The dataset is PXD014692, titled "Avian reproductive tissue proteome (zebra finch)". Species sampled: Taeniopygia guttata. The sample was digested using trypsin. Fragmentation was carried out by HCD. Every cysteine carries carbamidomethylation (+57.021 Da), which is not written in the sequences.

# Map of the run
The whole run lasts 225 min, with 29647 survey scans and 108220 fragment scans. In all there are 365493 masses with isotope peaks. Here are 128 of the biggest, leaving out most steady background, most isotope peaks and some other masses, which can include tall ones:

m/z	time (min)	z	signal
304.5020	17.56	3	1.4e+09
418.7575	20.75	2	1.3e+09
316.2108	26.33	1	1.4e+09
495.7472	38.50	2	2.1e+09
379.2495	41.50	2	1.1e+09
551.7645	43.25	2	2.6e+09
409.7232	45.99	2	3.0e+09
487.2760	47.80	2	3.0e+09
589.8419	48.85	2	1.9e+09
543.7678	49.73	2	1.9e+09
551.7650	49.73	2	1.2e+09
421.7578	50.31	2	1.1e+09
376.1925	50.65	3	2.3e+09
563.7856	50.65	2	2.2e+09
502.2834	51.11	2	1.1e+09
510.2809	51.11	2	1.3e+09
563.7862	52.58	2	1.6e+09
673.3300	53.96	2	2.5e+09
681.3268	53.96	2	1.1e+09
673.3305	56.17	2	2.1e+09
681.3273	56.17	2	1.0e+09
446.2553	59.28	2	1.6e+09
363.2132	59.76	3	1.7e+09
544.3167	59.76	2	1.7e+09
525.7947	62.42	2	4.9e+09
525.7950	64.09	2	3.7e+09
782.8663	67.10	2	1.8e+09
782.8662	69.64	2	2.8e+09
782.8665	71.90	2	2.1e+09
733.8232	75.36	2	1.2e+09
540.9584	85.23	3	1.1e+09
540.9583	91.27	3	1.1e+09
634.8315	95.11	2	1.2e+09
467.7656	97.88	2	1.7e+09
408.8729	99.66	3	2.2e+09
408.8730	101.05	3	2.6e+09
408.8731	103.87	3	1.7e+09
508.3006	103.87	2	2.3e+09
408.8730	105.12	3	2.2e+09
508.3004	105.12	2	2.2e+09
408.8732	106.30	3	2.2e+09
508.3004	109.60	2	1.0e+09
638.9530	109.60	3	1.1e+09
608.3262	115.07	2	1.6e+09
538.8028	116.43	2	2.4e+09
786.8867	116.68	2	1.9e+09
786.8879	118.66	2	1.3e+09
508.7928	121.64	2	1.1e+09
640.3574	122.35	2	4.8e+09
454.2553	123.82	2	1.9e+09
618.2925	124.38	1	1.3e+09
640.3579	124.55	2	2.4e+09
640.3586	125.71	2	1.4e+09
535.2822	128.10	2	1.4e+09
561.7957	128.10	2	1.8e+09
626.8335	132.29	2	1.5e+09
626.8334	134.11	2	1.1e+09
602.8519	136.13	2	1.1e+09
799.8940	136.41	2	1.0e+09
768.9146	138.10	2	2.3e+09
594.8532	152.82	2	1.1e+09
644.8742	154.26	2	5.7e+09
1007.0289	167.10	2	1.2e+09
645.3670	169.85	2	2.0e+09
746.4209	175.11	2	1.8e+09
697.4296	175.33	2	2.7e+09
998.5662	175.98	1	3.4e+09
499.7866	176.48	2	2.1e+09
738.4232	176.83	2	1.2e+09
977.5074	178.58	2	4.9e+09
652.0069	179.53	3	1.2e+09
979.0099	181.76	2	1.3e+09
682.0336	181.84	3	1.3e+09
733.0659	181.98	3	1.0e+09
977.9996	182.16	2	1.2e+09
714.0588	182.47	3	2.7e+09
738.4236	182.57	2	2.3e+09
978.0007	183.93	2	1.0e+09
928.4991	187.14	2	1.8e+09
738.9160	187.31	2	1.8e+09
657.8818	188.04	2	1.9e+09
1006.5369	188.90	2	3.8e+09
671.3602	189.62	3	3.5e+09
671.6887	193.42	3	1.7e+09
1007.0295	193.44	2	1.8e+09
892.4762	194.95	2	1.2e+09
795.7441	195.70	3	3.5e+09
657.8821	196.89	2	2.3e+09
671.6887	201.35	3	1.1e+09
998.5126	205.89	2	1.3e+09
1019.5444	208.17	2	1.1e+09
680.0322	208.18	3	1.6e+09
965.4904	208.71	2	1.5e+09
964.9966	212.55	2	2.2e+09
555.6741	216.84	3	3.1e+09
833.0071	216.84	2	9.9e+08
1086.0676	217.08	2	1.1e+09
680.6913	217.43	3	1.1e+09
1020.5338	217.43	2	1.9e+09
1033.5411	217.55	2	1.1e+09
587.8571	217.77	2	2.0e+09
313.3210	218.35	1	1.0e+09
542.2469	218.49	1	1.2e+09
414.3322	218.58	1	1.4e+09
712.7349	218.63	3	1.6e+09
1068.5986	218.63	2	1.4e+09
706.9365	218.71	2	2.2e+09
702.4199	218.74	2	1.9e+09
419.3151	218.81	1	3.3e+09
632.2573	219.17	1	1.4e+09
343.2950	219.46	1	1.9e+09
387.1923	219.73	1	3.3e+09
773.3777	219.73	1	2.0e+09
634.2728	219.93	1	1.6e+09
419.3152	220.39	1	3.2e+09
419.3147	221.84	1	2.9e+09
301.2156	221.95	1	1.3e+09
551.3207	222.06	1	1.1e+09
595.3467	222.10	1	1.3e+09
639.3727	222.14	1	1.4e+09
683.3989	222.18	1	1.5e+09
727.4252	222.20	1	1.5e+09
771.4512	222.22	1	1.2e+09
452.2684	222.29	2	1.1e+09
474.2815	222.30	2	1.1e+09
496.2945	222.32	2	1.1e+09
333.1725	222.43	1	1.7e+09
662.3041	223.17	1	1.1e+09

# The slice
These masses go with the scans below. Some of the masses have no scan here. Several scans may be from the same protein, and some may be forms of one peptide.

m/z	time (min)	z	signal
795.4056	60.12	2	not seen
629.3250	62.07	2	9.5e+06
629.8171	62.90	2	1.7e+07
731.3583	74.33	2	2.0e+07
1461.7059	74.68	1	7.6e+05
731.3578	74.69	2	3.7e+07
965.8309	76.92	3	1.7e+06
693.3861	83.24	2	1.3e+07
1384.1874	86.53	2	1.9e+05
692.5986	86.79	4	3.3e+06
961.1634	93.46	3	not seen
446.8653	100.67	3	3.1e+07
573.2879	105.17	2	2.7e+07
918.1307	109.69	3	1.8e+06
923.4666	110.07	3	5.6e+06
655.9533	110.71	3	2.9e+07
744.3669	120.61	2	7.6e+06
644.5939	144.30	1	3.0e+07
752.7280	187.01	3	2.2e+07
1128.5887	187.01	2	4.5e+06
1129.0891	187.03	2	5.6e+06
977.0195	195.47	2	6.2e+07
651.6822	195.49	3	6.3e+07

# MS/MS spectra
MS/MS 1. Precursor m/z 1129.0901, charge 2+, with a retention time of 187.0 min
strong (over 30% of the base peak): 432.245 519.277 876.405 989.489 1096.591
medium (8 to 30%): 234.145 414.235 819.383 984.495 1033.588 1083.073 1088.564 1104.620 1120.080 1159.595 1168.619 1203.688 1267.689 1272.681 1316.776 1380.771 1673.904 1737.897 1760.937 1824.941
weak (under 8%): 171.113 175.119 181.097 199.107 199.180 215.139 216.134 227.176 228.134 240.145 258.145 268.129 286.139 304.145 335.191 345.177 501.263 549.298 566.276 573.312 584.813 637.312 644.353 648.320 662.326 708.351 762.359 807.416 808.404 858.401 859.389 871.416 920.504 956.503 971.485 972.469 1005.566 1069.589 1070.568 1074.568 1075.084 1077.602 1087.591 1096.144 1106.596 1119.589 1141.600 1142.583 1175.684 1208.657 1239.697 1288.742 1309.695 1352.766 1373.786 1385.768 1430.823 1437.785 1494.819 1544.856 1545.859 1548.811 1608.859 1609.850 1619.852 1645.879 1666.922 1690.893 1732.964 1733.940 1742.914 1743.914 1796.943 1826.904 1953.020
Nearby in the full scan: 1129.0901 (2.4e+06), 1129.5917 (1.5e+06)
Peak labels: 234.145 (y2) | 335.191 (y3) | 432.245 (y4) | 519.277 (y5) | 648.320 (y6) | 762.359 (y7) | 819.383 (y8) | 876.405 (y9) | 989.489 (y10) | 1088.564 (y11) | 1159.595 (y12) | 1272.681 (y13) | 1385.768 (y14) | 1548.811 (y15) | 1619.852 (y16) | 1690.893 (y17) | 1953.020 (y19) | 304.145 (b2) | 566.276 (b4) | 637.312 (b5) | 708.351 (b6) | 871.416 (b7) | 984.495 (b8) | 1168.619 (b10) | 584.813 (b10++) | 1267.689 (b11) | 1380.771 (b12) | 1437.785 (b13) | 1494.819 (b14) | 1608.859 (b15) | 1737.897 (b16) | 1824.941 (b17) | 216.134 (y2-H2O) | 414.235 (y4-H2O) | 501.263 (y5-H2O) | 858.401 (y9-H2O) | 971.485 (y10-H2O) | 972.469 (y10-NH3) | 240.145 (b2-CH4SO) | 573.312 (b5-CH4SO) | 644.353 (b6-CH4SO) | 807.416 (b7-CH4SO) | 920.504 (b8-CH4SO) | 1033.588 (b9-CH4SO) | 1104.620 (b10-CH4SO) | 1203.688 (b11-CH4SO) | 1316.776 (b12-CH4SO) | 1373.786 (b13-CH4SO) | 1430.823 (b14-CH4SO) | 1544.856 (b15-CH4SO) | 1673.904 (b16-CH4SO) | 1760.937 (b17-CH4SO) | 956.503 (a8) | 1239.697 (a11) | 1352.766 (a12) | 1796.943 (a17) | 1096.591 (p-CH4SO++) | 1119.589 (p-H2O++) | 1120.080 (p-NH3++) | 171.113 (internal-VA) | 181.097 (internal-PT-H2O) | 199.107 (internal-PT) | 199.180 (internal-LL-CO) | 227.176 (internal-LL) | 228.134 (internal-LGG) | 268.129 (internal-SPT-H2O) | 286.139 (internal-SPT) | 1545.859 (b15-CH4SO isotope) | 1609.850 (b15 isotope)
Candidate peptides:
1. M(+15.99)RYVAAYLLAVLGGNESPTSK with an M+1 precursor (prob. 99%)

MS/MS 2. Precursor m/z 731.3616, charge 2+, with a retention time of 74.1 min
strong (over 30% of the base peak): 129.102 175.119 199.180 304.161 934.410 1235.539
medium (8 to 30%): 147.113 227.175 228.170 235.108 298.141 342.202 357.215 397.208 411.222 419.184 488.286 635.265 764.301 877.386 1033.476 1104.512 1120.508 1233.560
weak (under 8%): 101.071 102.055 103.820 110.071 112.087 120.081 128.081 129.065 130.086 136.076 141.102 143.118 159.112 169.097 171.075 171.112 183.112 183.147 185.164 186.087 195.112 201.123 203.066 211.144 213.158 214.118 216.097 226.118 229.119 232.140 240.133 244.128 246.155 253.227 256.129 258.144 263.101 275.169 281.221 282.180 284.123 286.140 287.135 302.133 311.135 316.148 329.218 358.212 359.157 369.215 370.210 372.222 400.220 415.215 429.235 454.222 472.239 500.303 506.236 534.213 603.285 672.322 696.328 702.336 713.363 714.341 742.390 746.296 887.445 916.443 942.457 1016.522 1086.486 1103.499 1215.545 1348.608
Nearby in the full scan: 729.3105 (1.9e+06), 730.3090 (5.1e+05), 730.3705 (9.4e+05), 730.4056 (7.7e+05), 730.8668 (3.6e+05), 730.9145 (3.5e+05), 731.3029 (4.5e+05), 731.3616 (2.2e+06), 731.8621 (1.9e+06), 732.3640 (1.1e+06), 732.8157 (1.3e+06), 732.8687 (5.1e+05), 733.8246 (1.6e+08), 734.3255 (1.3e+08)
Peak labels: 175.119 (y1) | 304.161 (y2) | 419.184 (y3) | 534.213 (y4) | 635.265 (y5) | 764.301 (y6) | 877.386 (y7) | 934.410 (y8) | 1033.476 (y9) | 1120.508 (y10) | 1235.539 (y11) | 1348.608 (y12) | 227.175 (b2) | 342.202 (b3) | 429.235 (b4) | 287.135 (y2-NH3) | 746.296 (y6-H2O) | 1103.499 (y10-NH3) | 411.222 (b4-H2O) | 199.180 (a2) | 143.118 (internal-GI-CO) | 171.112 (internal-GI) | 201.123 (internal-LD-CO) | 203.066 (internal-DS) | 226.118 (internal-SVG-H2O) | 229.119 (internal-LD) | 244.128 (internal-SVG) | 284.123 (internal-DSV-H2O) | 298.141 (internal-LDS-H2O) | 302.133 (internal-DSV) | 316.148 (internal-LDS) | 357.215 (internal-SVGI) | 359.157 (internal-DSVG) | 415.215 (internal-LDSV) | 102.055 (imm(E)) | 112.087 (imm(R-NH3))
Candidate peptides:
1. ILDSVGIETDDER (prob. 90%)

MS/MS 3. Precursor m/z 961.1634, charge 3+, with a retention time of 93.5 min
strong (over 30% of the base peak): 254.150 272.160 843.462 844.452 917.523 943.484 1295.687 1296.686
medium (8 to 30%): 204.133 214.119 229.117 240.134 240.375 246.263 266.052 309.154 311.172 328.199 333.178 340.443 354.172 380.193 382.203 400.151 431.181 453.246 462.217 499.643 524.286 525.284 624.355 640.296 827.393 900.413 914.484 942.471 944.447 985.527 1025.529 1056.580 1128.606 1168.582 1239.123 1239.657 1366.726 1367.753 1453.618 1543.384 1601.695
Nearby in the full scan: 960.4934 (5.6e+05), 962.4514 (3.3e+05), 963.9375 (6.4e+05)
Peak labels: 843.462 (y8) | 914.484 (y9) | 985.527 (y10) | 1056.580 (y11) | 1295.687 (y14) | 1366.726 (y15) | 272.160 (b3) | 1025.529 (b12) | 254.150 (b3-H2O) | 214.119 (internal-AAA) | 240.134 (internal-AAP) | 311.172 (internal-AAPA) | 453.246 (internal-PAGGAV) | 1296.686 (y14 isotope)
Candidate peptides:
1. LASMPAGGAVAVSAGGGSAAPAAAAAPAAAEEKK with an M+3 precursor (prob. 60%)
2. anything else (prob. 40%)

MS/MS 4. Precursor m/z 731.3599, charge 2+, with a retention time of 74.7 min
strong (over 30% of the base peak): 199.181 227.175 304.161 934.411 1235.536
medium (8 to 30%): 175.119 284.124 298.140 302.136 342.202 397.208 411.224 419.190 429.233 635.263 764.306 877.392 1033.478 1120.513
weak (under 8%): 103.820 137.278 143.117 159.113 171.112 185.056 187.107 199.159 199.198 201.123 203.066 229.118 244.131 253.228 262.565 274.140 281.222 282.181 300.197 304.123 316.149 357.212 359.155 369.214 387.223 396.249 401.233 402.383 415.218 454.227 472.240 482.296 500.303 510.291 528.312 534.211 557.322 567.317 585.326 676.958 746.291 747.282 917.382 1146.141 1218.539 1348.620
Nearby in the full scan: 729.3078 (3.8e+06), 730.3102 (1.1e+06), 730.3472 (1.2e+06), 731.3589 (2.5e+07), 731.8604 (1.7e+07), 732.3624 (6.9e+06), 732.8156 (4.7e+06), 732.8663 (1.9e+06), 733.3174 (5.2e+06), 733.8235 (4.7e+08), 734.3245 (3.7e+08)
Same precursor as scan 2. Recurring here: that scan's y5, y6, y7, y8, y9, y10, y11 and y12.
Peak labels: 175.119 (y1) | 304.161 (y2) | 419.190 (y3) | 534.211 (y4) | 635.263 (y5) | 764.306 (y6) | 877.392 (y7) | 934.411 (y8) | 1033.478 (y9) | 1120.513 (y10) | 1235.536 (y11) | 1348.620 (y12) | 227.175 (b2) | 342.202 (b3) | 429.233 (b4) | 585.326 (b6) | 746.291 (y6-H2O) | 747.282 (y6-NH3) | 917.382 (y8-NH3) | 411.224 (b4-H2O) | 510.291 (b5-H2O) | 567.317 (b6-H2O) | 199.181 (a2) | 143.117 (internal-GI-CO) | 159.113 (internal-SV-CO) | 171.112 (internal-GI) | 185.056 (internal-DS-H2O) | 187.107 (internal-SV) | 201.123 (internal-LD-CO) | 203.066 (internal-DS) | 229.118 (internal-LD) | 244.131 (internal-SVG) | 284.124 (internal-DSV-H2O) | 298.140 (internal-LDS-H2O) | 302.136 (internal-DSV) | 316.149 (internal-LDS) | 357.212 (internal-SVGI) | 359.155 (internal-DSVG) | 415.218 (internal-LDSV)
Candidate peptides:
1. ILDSVGIETDDER (prob. 99%)

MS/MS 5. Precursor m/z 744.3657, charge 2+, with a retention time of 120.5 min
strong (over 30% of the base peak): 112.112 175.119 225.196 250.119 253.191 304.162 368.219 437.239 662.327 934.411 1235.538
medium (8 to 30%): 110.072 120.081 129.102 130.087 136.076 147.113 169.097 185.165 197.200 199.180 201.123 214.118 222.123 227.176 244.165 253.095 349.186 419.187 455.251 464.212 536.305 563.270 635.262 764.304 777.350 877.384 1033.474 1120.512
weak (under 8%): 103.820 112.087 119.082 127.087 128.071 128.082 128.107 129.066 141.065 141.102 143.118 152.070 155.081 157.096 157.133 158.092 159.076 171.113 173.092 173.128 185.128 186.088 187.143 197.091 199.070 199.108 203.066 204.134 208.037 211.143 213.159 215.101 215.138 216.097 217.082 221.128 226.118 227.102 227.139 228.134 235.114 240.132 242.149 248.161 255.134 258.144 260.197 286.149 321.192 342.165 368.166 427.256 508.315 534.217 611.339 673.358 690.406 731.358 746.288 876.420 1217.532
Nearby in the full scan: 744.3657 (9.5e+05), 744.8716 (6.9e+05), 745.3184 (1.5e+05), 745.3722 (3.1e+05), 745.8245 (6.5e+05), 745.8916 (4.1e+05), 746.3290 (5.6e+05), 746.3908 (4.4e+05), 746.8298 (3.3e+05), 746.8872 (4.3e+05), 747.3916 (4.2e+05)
Against scan 2, the neutral mass is about 26.01 Da heavier. Shared peaks include that scan's y4, y5, y6, y7, y8, y9, y10 and y11. Shifted by that mass: scan 2's b2 to 253.191, b3 to 368.219, b4 to 455.251.
Peak labels: 175.119 (y1) | 304.162 (y2) | 419.187 (y3) | 534.217 (y4) | 635.262 (y5) | 764.304 (y6) | 877.384 (y7) | 934.411 (y8) | 1033.474 (y9) | 1120.512 (y10) | 1235.538 (y11) | 253.191 (b2) | 368.219 (b3) | 455.251 (b4) | 611.339 (b6) | 158.092 (y1-NH3) | 286.149 (y2-H2O) | 746.288 (y6-H2O) | 1217.532 (y11-H2O) | 437.239 (b4-H2O) | 536.305 (b5-H2O) | 112.112 (a1) | 225.196 (a2) | 427.256 (a4) | 129.102 (internal-VG-CO) | 143.118 (internal-GI-CO) | 157.096 (internal-VG) | 171.113 (internal-GI) | 199.070 (internal-TD-H2O) | 203.066 (internal-DS) | 217.082 (internal-TD) | 112.087 (imm(R-NH3))
Candidate peptides:
1. (+26.02)-ILDSVGIETDDER (prob. 85%)
2. anything else (prob. 15%)

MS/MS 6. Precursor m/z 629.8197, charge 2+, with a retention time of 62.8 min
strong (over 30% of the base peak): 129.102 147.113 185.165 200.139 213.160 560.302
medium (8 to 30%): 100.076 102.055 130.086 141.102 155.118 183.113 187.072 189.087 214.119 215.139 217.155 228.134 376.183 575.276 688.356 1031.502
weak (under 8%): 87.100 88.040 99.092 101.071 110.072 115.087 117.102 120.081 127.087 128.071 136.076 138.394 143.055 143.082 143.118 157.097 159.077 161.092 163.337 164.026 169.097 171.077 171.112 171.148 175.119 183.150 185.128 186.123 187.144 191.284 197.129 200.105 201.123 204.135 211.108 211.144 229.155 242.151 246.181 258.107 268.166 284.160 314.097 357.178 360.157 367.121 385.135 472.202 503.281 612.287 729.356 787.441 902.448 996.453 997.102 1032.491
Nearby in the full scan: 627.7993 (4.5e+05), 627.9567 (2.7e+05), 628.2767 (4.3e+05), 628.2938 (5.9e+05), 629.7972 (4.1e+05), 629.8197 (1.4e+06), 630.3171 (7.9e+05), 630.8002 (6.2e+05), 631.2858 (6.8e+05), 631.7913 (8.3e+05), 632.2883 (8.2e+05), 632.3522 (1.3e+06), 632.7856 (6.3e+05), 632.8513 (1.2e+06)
Peak labels: 147.113 (y1) | 204.135 (y2) | 376.183 (y4) | 575.276 (y6) | 688.356 (y7) | 787.441 (y8) | 902.448 (y9) | 1031.502 (y10) | 228.134 (b2) | 357.178 (b3) | 472.202 (b4) | 129.102 (y1-H2O) | 130.086 (y1-NH3) | 186.123 (y2-H2O) | 211.108 (b2-NH3) | 200.139 (a2) | 88.040 (imm(D)) | 101.071 (imm(Q)) | 102.055 (imm(E))
Candidate peptides:
1. NIEDVIAQGN(+0.98)GK (prob. 98%)

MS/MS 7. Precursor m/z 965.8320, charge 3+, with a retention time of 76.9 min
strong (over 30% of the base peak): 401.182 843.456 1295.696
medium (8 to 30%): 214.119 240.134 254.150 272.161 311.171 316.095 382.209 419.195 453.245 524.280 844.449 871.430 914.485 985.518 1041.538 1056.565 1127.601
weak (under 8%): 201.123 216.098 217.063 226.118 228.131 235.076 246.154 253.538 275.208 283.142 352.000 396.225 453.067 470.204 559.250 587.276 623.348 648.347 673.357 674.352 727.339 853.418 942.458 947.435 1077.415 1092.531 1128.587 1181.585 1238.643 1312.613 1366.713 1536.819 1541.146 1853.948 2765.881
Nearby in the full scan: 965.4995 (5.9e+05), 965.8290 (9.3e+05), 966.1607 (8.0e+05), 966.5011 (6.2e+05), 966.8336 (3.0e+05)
Peak labels: 275.208 (y2) | 843.456 (y8) | 914.485 (y9) | 985.518 (y10) | 1056.565 (y11) | 1127.601 (y12) | 1295.696 (y14) | 648.347 (y14++) | 1366.713 (y15) | 1853.948 (y22) | 1238.643 (y30++) | 272.161 (b3) | 419.195 (b4) | 587.276 (b6) | 871.430 (b10) | 942.458 (b11) | 1041.538 (b12) | 1128.587 (b13) | 254.150 (b3-H2O) | 401.182 (b4-H2O) | 853.418 (b10-H2O) | 1181.585 (b14-H2O) | 214.119 (internal-AAA) | 216.098 (internal-SAG) | 217.063 (internal-SM(+15.99)-H2O) | 226.118 (internal-PAG) | 228.131 (internal-GAV) | 235.076 (internal-SM(+15.99)) | 240.134 (internal-AAP) | 311.171 (internal-AAPA) | 382.209 (internal-PAAAA) | 453.245 (internal-PAGGAV)
Candidate peptides:
1. LASM(+15.99)PAGGAVAVSAGGGSAAPAAAAAPAAAEEKK with an M+1 precursor (prob. 90%)

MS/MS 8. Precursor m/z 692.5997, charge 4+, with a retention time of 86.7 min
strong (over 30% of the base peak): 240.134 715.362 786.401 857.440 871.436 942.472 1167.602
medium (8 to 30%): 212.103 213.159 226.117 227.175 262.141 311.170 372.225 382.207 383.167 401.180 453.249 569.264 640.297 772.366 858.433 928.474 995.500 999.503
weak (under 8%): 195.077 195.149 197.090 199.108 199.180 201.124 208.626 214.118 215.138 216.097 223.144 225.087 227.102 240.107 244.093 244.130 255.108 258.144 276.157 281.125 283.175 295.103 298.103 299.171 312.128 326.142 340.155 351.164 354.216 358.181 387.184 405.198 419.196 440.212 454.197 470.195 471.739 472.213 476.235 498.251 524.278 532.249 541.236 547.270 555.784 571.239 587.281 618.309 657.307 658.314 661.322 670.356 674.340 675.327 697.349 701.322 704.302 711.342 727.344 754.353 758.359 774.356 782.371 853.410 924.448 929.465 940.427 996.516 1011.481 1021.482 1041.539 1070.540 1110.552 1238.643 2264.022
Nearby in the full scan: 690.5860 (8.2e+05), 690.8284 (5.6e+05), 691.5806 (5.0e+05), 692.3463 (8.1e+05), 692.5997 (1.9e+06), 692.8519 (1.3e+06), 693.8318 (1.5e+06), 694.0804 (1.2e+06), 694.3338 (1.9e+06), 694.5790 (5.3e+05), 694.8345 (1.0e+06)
Peak labels: 276.157 (y2) | 405.198 (y3) | 476.235 (y4) | 547.270 (y5) | 618.309 (y6) | 715.362 (y7) | 358.181 (y7++) | 786.401 (y8) | 857.440 (y9) | 928.474 (y10) | 999.503 (y11) | 1070.540 (y12) | 1167.602 (y13) | 1238.643 (y14) | 419.196 (b4) | 587.281 (b6) | 701.322 (b8) | 772.366 (b9) | 871.436 (b10) | 942.472 (b11) | 1041.539 (b12) | 258.144 (y2-H2O) | 387.184 (y3-H2O) | 697.349 (y7-H2O) | 754.353 (b9-H2O) | 1110.552 (b13-H2O) | 214.118 (internal-AAA) | 216.097 (internal-SAG) | 226.117 (internal-PAG) | 240.134 (internal-AAP) | 299.171 (internal-GAVA) | 311.170 (internal-AAPA) | 382.207 (internal-PAAAA) | 440.212 (internal-PAAAE) | 453.249 (internal-PAGGAV)
Candidate peptides:
1. LASM(+15.99)PAGGAVAVSAGGGSAAPAAAAAPAAAEEK with an M+1 precursor (prob. 99%)

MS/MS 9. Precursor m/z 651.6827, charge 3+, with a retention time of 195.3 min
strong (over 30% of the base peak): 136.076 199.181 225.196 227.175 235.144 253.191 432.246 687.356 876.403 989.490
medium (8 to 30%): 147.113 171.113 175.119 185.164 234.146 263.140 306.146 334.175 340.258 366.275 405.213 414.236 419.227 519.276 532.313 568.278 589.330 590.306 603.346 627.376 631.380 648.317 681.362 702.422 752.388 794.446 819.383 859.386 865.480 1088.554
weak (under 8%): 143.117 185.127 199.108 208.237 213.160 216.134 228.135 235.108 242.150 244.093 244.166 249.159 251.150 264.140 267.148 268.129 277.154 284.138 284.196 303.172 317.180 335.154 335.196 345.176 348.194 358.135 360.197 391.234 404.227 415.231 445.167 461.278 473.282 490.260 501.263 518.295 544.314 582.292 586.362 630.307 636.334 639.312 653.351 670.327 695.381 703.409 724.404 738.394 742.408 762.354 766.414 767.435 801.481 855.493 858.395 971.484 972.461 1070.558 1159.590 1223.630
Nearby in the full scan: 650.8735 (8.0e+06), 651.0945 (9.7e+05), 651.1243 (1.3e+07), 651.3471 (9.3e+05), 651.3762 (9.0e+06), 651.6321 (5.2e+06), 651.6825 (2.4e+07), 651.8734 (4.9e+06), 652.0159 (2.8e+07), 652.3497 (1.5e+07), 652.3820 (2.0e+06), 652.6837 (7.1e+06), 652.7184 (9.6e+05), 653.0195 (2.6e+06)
Peak labels: 147.113 (y1) | 234.146 (y2) | 335.196 (y3) | 432.246 (y4) | 519.276 (y5) | 648.317 (y6) | 762.354 (y7) | 819.383 (y8) | 876.403 (y9) | 989.490 (y10) | 1088.554 (y11) | 1159.590 (y12) | 263.140 (b2) | 334.175 (b3) | 405.213 (b4) | 568.278 (b5) | 681.362 (b6) | 794.446 (b7) | 865.480 (b8) | 216.134 (y2-H2O) | 317.180 (y3-H2O) | 414.236 (y4-H2O) | 501.263 (y5-H2O) | 630.307 (y6-H2O) | 858.395 (y9-H2O) | 859.386 (y9-NH3) | 971.484 (y10-H2O) | 972.461 (y10-NH3) | 1070.558 (y11-H2O) | 766.414 (y15-NH3++) | 235.144 (a2) | 143.117 (internal-VA-CO) | 171.113 (internal-VA) | 185.127 (internal-LA) | 185.164 (internal-VL-CO) | 199.108 (internal-PT) | 199.181 (internal-LL-CO) | 213.160 (internal-VL) | 227.175 (internal-LL) | 228.135 (internal-LGG) | 235.108 (internal-AY) | 242.150 (internal-VAA) | 244.093 (internal-NE) | 249.159 (internal-YL-CO) | 277.154 (internal-YL) | 284.196 (internal-LAV) | 306.146 (internal-AAY) | 348.194 (internal-AYL) | 358.135 (internal-GGNE) | 419.227 (internal-AAYL) | 461.278 (internal-AYLL) | 136.076 (imm(Y))
Candidate peptides:
1. YVAAYLLAVLGGNESPTSK (prob. 99%)

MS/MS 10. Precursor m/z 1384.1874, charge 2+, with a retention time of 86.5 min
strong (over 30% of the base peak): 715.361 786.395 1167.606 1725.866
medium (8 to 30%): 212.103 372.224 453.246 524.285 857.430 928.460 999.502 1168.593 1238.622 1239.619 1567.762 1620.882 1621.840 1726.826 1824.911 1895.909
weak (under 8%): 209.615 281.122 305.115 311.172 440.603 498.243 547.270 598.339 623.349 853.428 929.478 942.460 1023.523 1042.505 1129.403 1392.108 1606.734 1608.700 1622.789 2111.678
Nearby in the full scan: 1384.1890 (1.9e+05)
Peak labels: 547.270 (y5) | 715.361 (y7) | 786.395 (y8) | 857.430 (y9) | 928.460 (y10) | 999.502 (y11) | 1167.606 (y13) | 1238.622 (y14) | 1567.762 (y19) | 1725.866 (y21) | 1824.911 (y22) | 1895.909 (y23) | 942.460 (b11) | 1239.619 (y30-NH3++) | 498.243 (b5-H2O) | 853.428 (b10-H2O) | 1023.523 (b12-H2O) | 311.172 (internal-AAPA) | 453.246 (internal-PAGGAV)
Candidate peptides:
1. LASM(+15.99)PAGGAVAVSAGGGSAAPAAAAAPAAAEEK with an M+1 precursor (prob. 85%)
2. anything else (prob. 15%)

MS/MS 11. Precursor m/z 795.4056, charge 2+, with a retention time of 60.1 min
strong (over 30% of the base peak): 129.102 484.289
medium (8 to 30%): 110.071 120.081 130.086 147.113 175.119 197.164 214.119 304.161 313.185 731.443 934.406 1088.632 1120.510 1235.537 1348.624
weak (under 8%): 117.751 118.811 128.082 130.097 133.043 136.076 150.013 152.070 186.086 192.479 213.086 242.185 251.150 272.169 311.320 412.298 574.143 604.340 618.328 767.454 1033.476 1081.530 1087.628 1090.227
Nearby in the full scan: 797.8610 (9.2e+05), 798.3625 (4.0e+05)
Relative to scan 2, the neutral mass is about 128.09 Da heavier. Recurring here: scan 2's y1, y2, y8, y9, y10, y11 and y12.
Peak labels: 175.119 (y1) | 304.161 (y2) | 934.406 (y8) | 1033.476 (y9) | 1120.510 (y10) | 1235.537 (y11) | 1348.624 (y12) | 242.185 (b2)
Candidate peptides:
1. KILDSVGIETDDER (prob. 99%)

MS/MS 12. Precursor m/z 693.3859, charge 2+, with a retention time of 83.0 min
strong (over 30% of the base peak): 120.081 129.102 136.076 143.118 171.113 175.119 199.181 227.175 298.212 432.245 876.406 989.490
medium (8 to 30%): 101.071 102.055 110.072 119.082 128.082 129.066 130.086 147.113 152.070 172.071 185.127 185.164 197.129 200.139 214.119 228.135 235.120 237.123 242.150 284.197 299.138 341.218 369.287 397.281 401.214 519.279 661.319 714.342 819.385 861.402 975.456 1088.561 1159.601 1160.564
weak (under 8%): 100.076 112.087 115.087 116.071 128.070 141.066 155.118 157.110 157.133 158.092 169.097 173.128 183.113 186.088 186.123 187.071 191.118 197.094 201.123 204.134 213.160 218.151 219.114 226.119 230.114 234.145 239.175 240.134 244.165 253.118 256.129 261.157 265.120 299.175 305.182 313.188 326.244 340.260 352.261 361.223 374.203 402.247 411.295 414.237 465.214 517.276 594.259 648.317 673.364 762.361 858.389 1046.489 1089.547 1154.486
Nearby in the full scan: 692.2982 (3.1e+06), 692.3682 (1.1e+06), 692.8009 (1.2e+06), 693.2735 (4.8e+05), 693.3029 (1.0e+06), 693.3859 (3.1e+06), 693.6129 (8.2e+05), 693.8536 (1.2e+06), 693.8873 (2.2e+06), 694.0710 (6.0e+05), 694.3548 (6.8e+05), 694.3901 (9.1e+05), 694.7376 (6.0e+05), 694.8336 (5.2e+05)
Compared with scan 9, the neutral mass is about 567.27 Da lighter. The peaks in common include that scan's y5, y6, y7, y8, y9, y10, y11 and y12. Moved by the same mass: scan 9's b7 to 227.175 (b2 here), b8 to 298.212 (b3 here).
Peak labels: 147.113 (y1) | 234.145 (y2) | 432.245 (y4) | 519.279 (y5) | 648.317 (y6) | 762.361 (y7) | 819.385 (y8) | 876.406 (y9) | 989.490 (y10) | 1088.561 (y11) | 1159.601 (y12) | 227.175 (b2) | 298.212 (b3) | 397.281 (b4) | 129.102 (y1-H2O) | 130.086 (y1-NH3) | 414.237 (y4-H2O) | 858.389 (y9-H2O) | 199.181 (a2) | 369.287 (a4) | 143.118 (internal-AV-CO) | 157.133 (internal-LA-CO) | 171.113 (internal-AV) | 172.071 (internal-GN) | 185.127 (internal-LA) | 185.164 (internal-VL-CO) | 213.160 (internal-VL) | 228.135 (internal-LGG) | 284.197 (internal-LAV) | 341.218 (internal-AVLG) | 102.055 (imm(E))
Candidate peptides:
1. LLAVLGGNESPTSK (prob. 99%)

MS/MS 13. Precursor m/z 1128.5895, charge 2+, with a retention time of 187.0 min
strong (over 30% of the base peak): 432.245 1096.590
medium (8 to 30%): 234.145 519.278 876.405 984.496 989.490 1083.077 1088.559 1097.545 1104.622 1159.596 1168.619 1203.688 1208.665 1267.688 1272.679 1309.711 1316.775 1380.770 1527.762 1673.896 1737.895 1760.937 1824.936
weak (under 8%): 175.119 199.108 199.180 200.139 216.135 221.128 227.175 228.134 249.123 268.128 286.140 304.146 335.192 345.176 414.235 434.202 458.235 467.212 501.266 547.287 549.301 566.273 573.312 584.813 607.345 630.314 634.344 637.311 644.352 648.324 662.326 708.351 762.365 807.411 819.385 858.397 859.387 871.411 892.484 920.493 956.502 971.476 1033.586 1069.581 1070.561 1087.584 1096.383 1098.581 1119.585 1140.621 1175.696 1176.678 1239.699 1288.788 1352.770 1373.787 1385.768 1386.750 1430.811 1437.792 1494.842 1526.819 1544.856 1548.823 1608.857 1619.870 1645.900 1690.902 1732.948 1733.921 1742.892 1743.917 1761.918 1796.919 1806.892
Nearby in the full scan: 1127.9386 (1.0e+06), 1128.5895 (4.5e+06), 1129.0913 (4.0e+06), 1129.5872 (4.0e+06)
Compared with scan 9, this peptide measures about 303.14 Da heavier. Recurring here: scan 9's y5, y6, y7, y8, y9, y10, y11 and y12. Moved by the same mass: scan 9's b2 to 566.273 (b4 here), b3 to 637.311 (b5 here), b4 to 708.351 (b6 here), b5 to 871.411 (b7 here), b6 to 984.496 (b8 here).
Peak labels: 234.145 (y2) | 335.192 (y3) | 432.245 (y4) | 519.278 (y5) | 648.324 (y6) | 762.365 (y7) | 819.385 (y8) | 876.405 (y9) | 989.490 (y10) | 1088.559 (y11) | 1159.596 (y12) | 1272.679 (y13) | 1385.768 (y14) | 1548.823 (y15) | 1619.870 (y16) | 1690.902 (y17) | 304.146 (b2) | 467.212 (b3) | 566.273 (b4) | 637.311 (b5) | 708.351 (b6) | 871.411 (b7) | 984.496 (b8) | 1168.619 (b10) | 584.813 (b10++) | 1267.688 (b11) | 634.344 (b11++) | 1380.770 (b12) | 1437.792 (b13) | 1608.857 (b15) | 1737.895 (b16) | 1824.936 (b17) | 216.135 (y2-H2O) | 414.235 (y4-H2O) | 501.266 (y5-H2O) | 630.314 (y6-H2O) | 858.397 (y9-H2O) | 859.387 (y9-NH3) | 971.476 (y10-H2O) | 573.312 (b5-CH4SO) | 644.352 (b6-CH4SO) | 807.411 (b7-CH4SO) | 920.493 (b8-CH4SO) | 1033.586 (b9-CH4SO) | 1104.622 (b10-CH4SO) | 1203.688 (b11-CH4SO) | 1316.775 (b12-CH4SO) | 1373.787 (b13-CH4SO) | 1430.811 (b14-CH4SO) | 1544.856 (b15-CH4SO) | 1673.896 (b16-CH4SO) | 1760.937 (b17-CH4SO) | 956.502 (a8) | 1140.621 (a10) | 1239.699 (a11) | 1352.770 (a12) | 1096.590 (p-CH4SO++) | 1119.585 (p-H2O++) | 199.108 (internal-PT) | 199.180 (internal-LL-CO) | 227.175 (internal-LL) | 228.134 (internal-LGG) | 268.128 (internal-SPT-H2O) | 286.140 (internal-SPT)
Candidate peptides:
1. M(+15.99)RYVAAYLLAVLGGNESPTSK (prob. 99%)

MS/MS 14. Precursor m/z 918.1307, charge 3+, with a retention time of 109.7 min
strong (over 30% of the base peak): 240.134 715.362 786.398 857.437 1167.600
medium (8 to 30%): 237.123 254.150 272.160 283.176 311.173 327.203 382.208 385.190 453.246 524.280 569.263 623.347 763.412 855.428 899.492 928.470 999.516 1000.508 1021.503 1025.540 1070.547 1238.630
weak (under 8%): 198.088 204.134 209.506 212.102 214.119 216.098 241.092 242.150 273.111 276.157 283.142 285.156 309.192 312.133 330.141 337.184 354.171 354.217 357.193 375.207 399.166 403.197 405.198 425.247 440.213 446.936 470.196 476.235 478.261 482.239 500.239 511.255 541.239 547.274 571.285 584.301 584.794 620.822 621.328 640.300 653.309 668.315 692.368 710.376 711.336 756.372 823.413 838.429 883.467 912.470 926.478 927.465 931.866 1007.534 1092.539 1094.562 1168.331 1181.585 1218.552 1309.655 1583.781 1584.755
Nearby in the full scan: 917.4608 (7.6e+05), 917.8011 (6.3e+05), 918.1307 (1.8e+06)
Peak labels: 276.157 (y2) | 405.198 (y3) | 476.235 (y4) | 547.274 (y5) | 715.362 (y7) | 786.398 (y8) | 857.437 (y9) | 928.470 (y10) | 999.516 (y11) | 1070.547 (y12) | 1167.600 (y13) | 584.301 (y13++) | 1238.630 (y14) | 1309.655 (y15) | 272.160 (b3) | 403.197 (b4) | 571.285 (b6) | 756.372 (b9) | 855.428 (b10) | 926.478 (b11) | 1025.540 (b12) | 1583.781 (b20) | 254.150 (b3-H2O) | 385.190 (b4-H2O) | 482.239 (b5-H2O) | 1007.534 (b12-H2O) | 1094.562 (b13-H2O) | 375.207 (a4) | 198.088 (internal-SAG-H2O) | 214.119 (internal-AAA) | 216.098 (internal-SAG) | 240.134 (internal-AAP) | 242.150 (internal-AVA) | 283.142 (internal-PAGG) | 285.156 (internal-GGAV) | 311.173 (internal-AAPA) | 382.208 (internal-PAAAA) | 440.213 (internal-PAAAE) | 453.246 (internal-PAGGAV)
Candidate peptides:
1. LASMPAGGAVAVSAGGGSAAPAAAAAPAAAEEK with an M+2 precursor (prob. 99%)

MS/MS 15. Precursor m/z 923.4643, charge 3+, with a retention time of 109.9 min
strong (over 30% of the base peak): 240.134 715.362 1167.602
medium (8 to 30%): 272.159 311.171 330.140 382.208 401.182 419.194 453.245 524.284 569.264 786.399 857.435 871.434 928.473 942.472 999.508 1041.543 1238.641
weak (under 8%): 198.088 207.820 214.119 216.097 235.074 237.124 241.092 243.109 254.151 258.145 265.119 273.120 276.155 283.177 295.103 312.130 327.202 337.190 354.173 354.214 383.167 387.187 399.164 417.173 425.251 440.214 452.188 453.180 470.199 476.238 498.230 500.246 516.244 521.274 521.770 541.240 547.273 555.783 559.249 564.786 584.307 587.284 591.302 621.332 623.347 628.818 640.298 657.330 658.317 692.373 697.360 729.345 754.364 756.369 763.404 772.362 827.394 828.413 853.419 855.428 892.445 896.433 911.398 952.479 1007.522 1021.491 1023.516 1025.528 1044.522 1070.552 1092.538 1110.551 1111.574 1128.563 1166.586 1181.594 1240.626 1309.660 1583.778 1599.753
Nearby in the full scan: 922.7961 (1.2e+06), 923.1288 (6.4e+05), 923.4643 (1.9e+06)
Peak labels: 276.155 (y2) | 476.238 (y4) | 547.273 (y5) | 715.362 (y7) | 786.399 (y8) | 857.435 (y9) | 928.473 (y10) | 999.508 (y11) | 1070.552 (y12) | 1167.602 (y13) | 584.307 (y13++) | 1238.641 (y14) | 1309.660 (y15) | 272.159 (b3) | 419.194 (b4) | 516.244 (b5) | 587.284 (b6) | 772.362 (b9) | 871.434 (b10) | 942.472 (b11) | 1041.543 (b12) | 1128.563 (b13) | 1599.753 (b20) | 258.145 (y2-H2O) | 387.187 (y3-H2O) | 697.360 (y7-H2O) | 254.151 (b3-H2O) | 401.182 (b4-H2O) | 498.230 (b5-H2O) | 754.364 (b9-H2O) | 853.419 (b10-H2O) | 1023.516 (b12-H2O) | 1110.551 (b13-H2O) | 1181.594 (b14-H2O) | 198.088 (internal-SAG-H2O) | 214.119 (internal-AAA) | 216.097 (internal-SAG) | 235.074 (internal-SM(+15.99)) | 240.134 (internal-AAP) | 243.109 (internal-AGGG) | 273.120 (internal-SAGG) | 311.171 (internal-AAPA) | 382.208 (internal-PAAAA) | 440.214 (internal-PAAAE) | 453.245 (internal-PAGGAV)
Candidate peptides:
1. LASM(+15.99)PAGGAVAVSAGGGSAAPAAAAAPAAAEEK with an M+2 precursor (prob. 99%)

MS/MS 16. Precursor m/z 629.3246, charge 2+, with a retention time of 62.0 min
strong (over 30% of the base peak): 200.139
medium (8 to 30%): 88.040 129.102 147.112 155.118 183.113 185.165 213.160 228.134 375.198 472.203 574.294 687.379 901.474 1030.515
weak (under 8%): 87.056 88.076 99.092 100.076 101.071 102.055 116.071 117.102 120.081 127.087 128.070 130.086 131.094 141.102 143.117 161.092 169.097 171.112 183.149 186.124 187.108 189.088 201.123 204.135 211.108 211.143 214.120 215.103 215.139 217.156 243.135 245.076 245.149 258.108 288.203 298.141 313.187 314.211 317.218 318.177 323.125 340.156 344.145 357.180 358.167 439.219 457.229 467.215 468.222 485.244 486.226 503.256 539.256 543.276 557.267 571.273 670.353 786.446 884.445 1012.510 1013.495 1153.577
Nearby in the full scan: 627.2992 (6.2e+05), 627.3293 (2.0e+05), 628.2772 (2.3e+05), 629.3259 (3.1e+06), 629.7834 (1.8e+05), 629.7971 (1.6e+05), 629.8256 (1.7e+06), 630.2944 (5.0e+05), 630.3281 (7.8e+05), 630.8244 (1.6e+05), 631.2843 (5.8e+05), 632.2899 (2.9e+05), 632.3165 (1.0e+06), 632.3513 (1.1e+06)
Relative to scan 6, this peptide measures about 0.99 Da lighter. Shared peaks include scan 6's b2, b3, b4, y1 and y2. Moved by the same mass: that scan's y4 to 375.198, y6 to 574.294, y7 to 687.379, y8 to 786.446, y9 to 901.474.
Peak labels: 147.112 (y1) | 204.135 (y2) | 318.177 (y3) | 375.198 (y4) | 503.256 (y5) | 574.294 (y6) | 687.379 (y7) | 786.446 (y8) | 901.474 (y9) | 1030.515 (y10) | 228.134 (b2) | 357.180 (b3) | 472.203 (b4) | 571.273 (b5) | 129.102 (y1-H2O) | 130.086 (y1-NH3) | 186.124 (y2-H2O) | 187.108 (y2-NH3) | 486.226 (y5-NH3) | 557.267 (y6-NH3) | 670.353 (y7-NH3) | 884.445 (y9-NH3) | 1012.510 (y10-H2O) | 1013.495 (y10-NH3) | 211.108 (b2-NH3) | 87.056 (a1) | 200.139 (a2) | 543.276 (a5) | 185.165 (internal-VI-CO) | 213.160 (internal-VI) | 215.103 (internal-DV) | 215.139 (internal-IE-CO) | 243.135 (internal-IE) | 245.076 (internal-ED) | 313.187 (internal-IAQ) | 344.145 (internal-EDV) | 457.229 (internal-IEDV) | 88.040 (imm(D)) | 101.071 (imm(Q)) | 102.055 (imm(E))
Candidate peptides:
1. NIEDVIAQGNGK (prob. 99%)

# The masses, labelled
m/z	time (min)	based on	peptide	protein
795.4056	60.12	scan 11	KILDSVGIETDDER	RPLP2
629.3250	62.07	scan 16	NIEDVIAQGNGK	RPLP2
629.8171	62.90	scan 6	NIEDVIAQGN(+0.98)GK	RPLP2
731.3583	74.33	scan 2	ILDSVGIETDDER	RPLP2
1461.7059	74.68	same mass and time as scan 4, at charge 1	ILDSVGIETDDER	RPLP2
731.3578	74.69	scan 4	ILDSVGIETDDER	RPLP2
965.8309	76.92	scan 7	LASM(+15.99)PAGGAVAVSAGGGSAAPAAAAAPAAAEEKK with an M+1 precursor	RPLP2
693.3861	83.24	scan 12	LLAVLGGNESPTSK	RPLP2
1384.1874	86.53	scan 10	LASM(+15.99)PAGGAVAVSAGGGSAAPAAAAAPAAAEEK with an M+1 precursor	RPLP2
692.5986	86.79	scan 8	LASM(+15.99)PAGGAVAVSAGGGSAAPAAAAAPAAAEEK with an M+1 precursor	RPLP2
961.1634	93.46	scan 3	LASMPAGGAVAVSAGGGSAAPAAAAAPAAAEEKK with an M+3 precursor (uncertain)	RPLP2, if the peptide is right
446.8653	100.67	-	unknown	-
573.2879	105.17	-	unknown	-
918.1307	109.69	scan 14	LASMPAGGAVAVSAGGGSAAPAAAAAPAAAEEK with an M+2 precursor	RPLP2
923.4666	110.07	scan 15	LASM(+15.99)PAGGAVAVSAGGGSAAPAAAAAPAAAEEK with an M+2 precursor	RPLP2
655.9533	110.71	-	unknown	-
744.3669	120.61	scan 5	(+26.02)-ILDSVGIETDDER	RPLP2
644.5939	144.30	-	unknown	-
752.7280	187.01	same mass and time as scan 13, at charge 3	M(+15.99)RYVAAYLLAVLGGNESPTSK	RPLP2
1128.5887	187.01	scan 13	M(+15.99)RYVAAYLLAVLGGNESPTSK	RPLP2
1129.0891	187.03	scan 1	M(+15.99)RYVAAYLLAVLGGNESPTSK with an M+1 precursor	RPLP2
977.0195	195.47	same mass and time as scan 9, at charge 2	YVAAYLLAVLGGNESPTSK	RPLP2
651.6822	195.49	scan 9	YVAAYLLAVLGGNESPTSK	RPLP2

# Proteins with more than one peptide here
- Scans 1, 2, 4, 5, 6, 7, 8, 9, 10, 11, 12, 13, 14, 15 and 16: 8 peptides of Large ribosomal subunit protein P2 (RPLP2, H0ZHQ4). These scans cover residues 1-21, 25-38 and 50-95 of its 115 residues. Scan 3 may belong here too.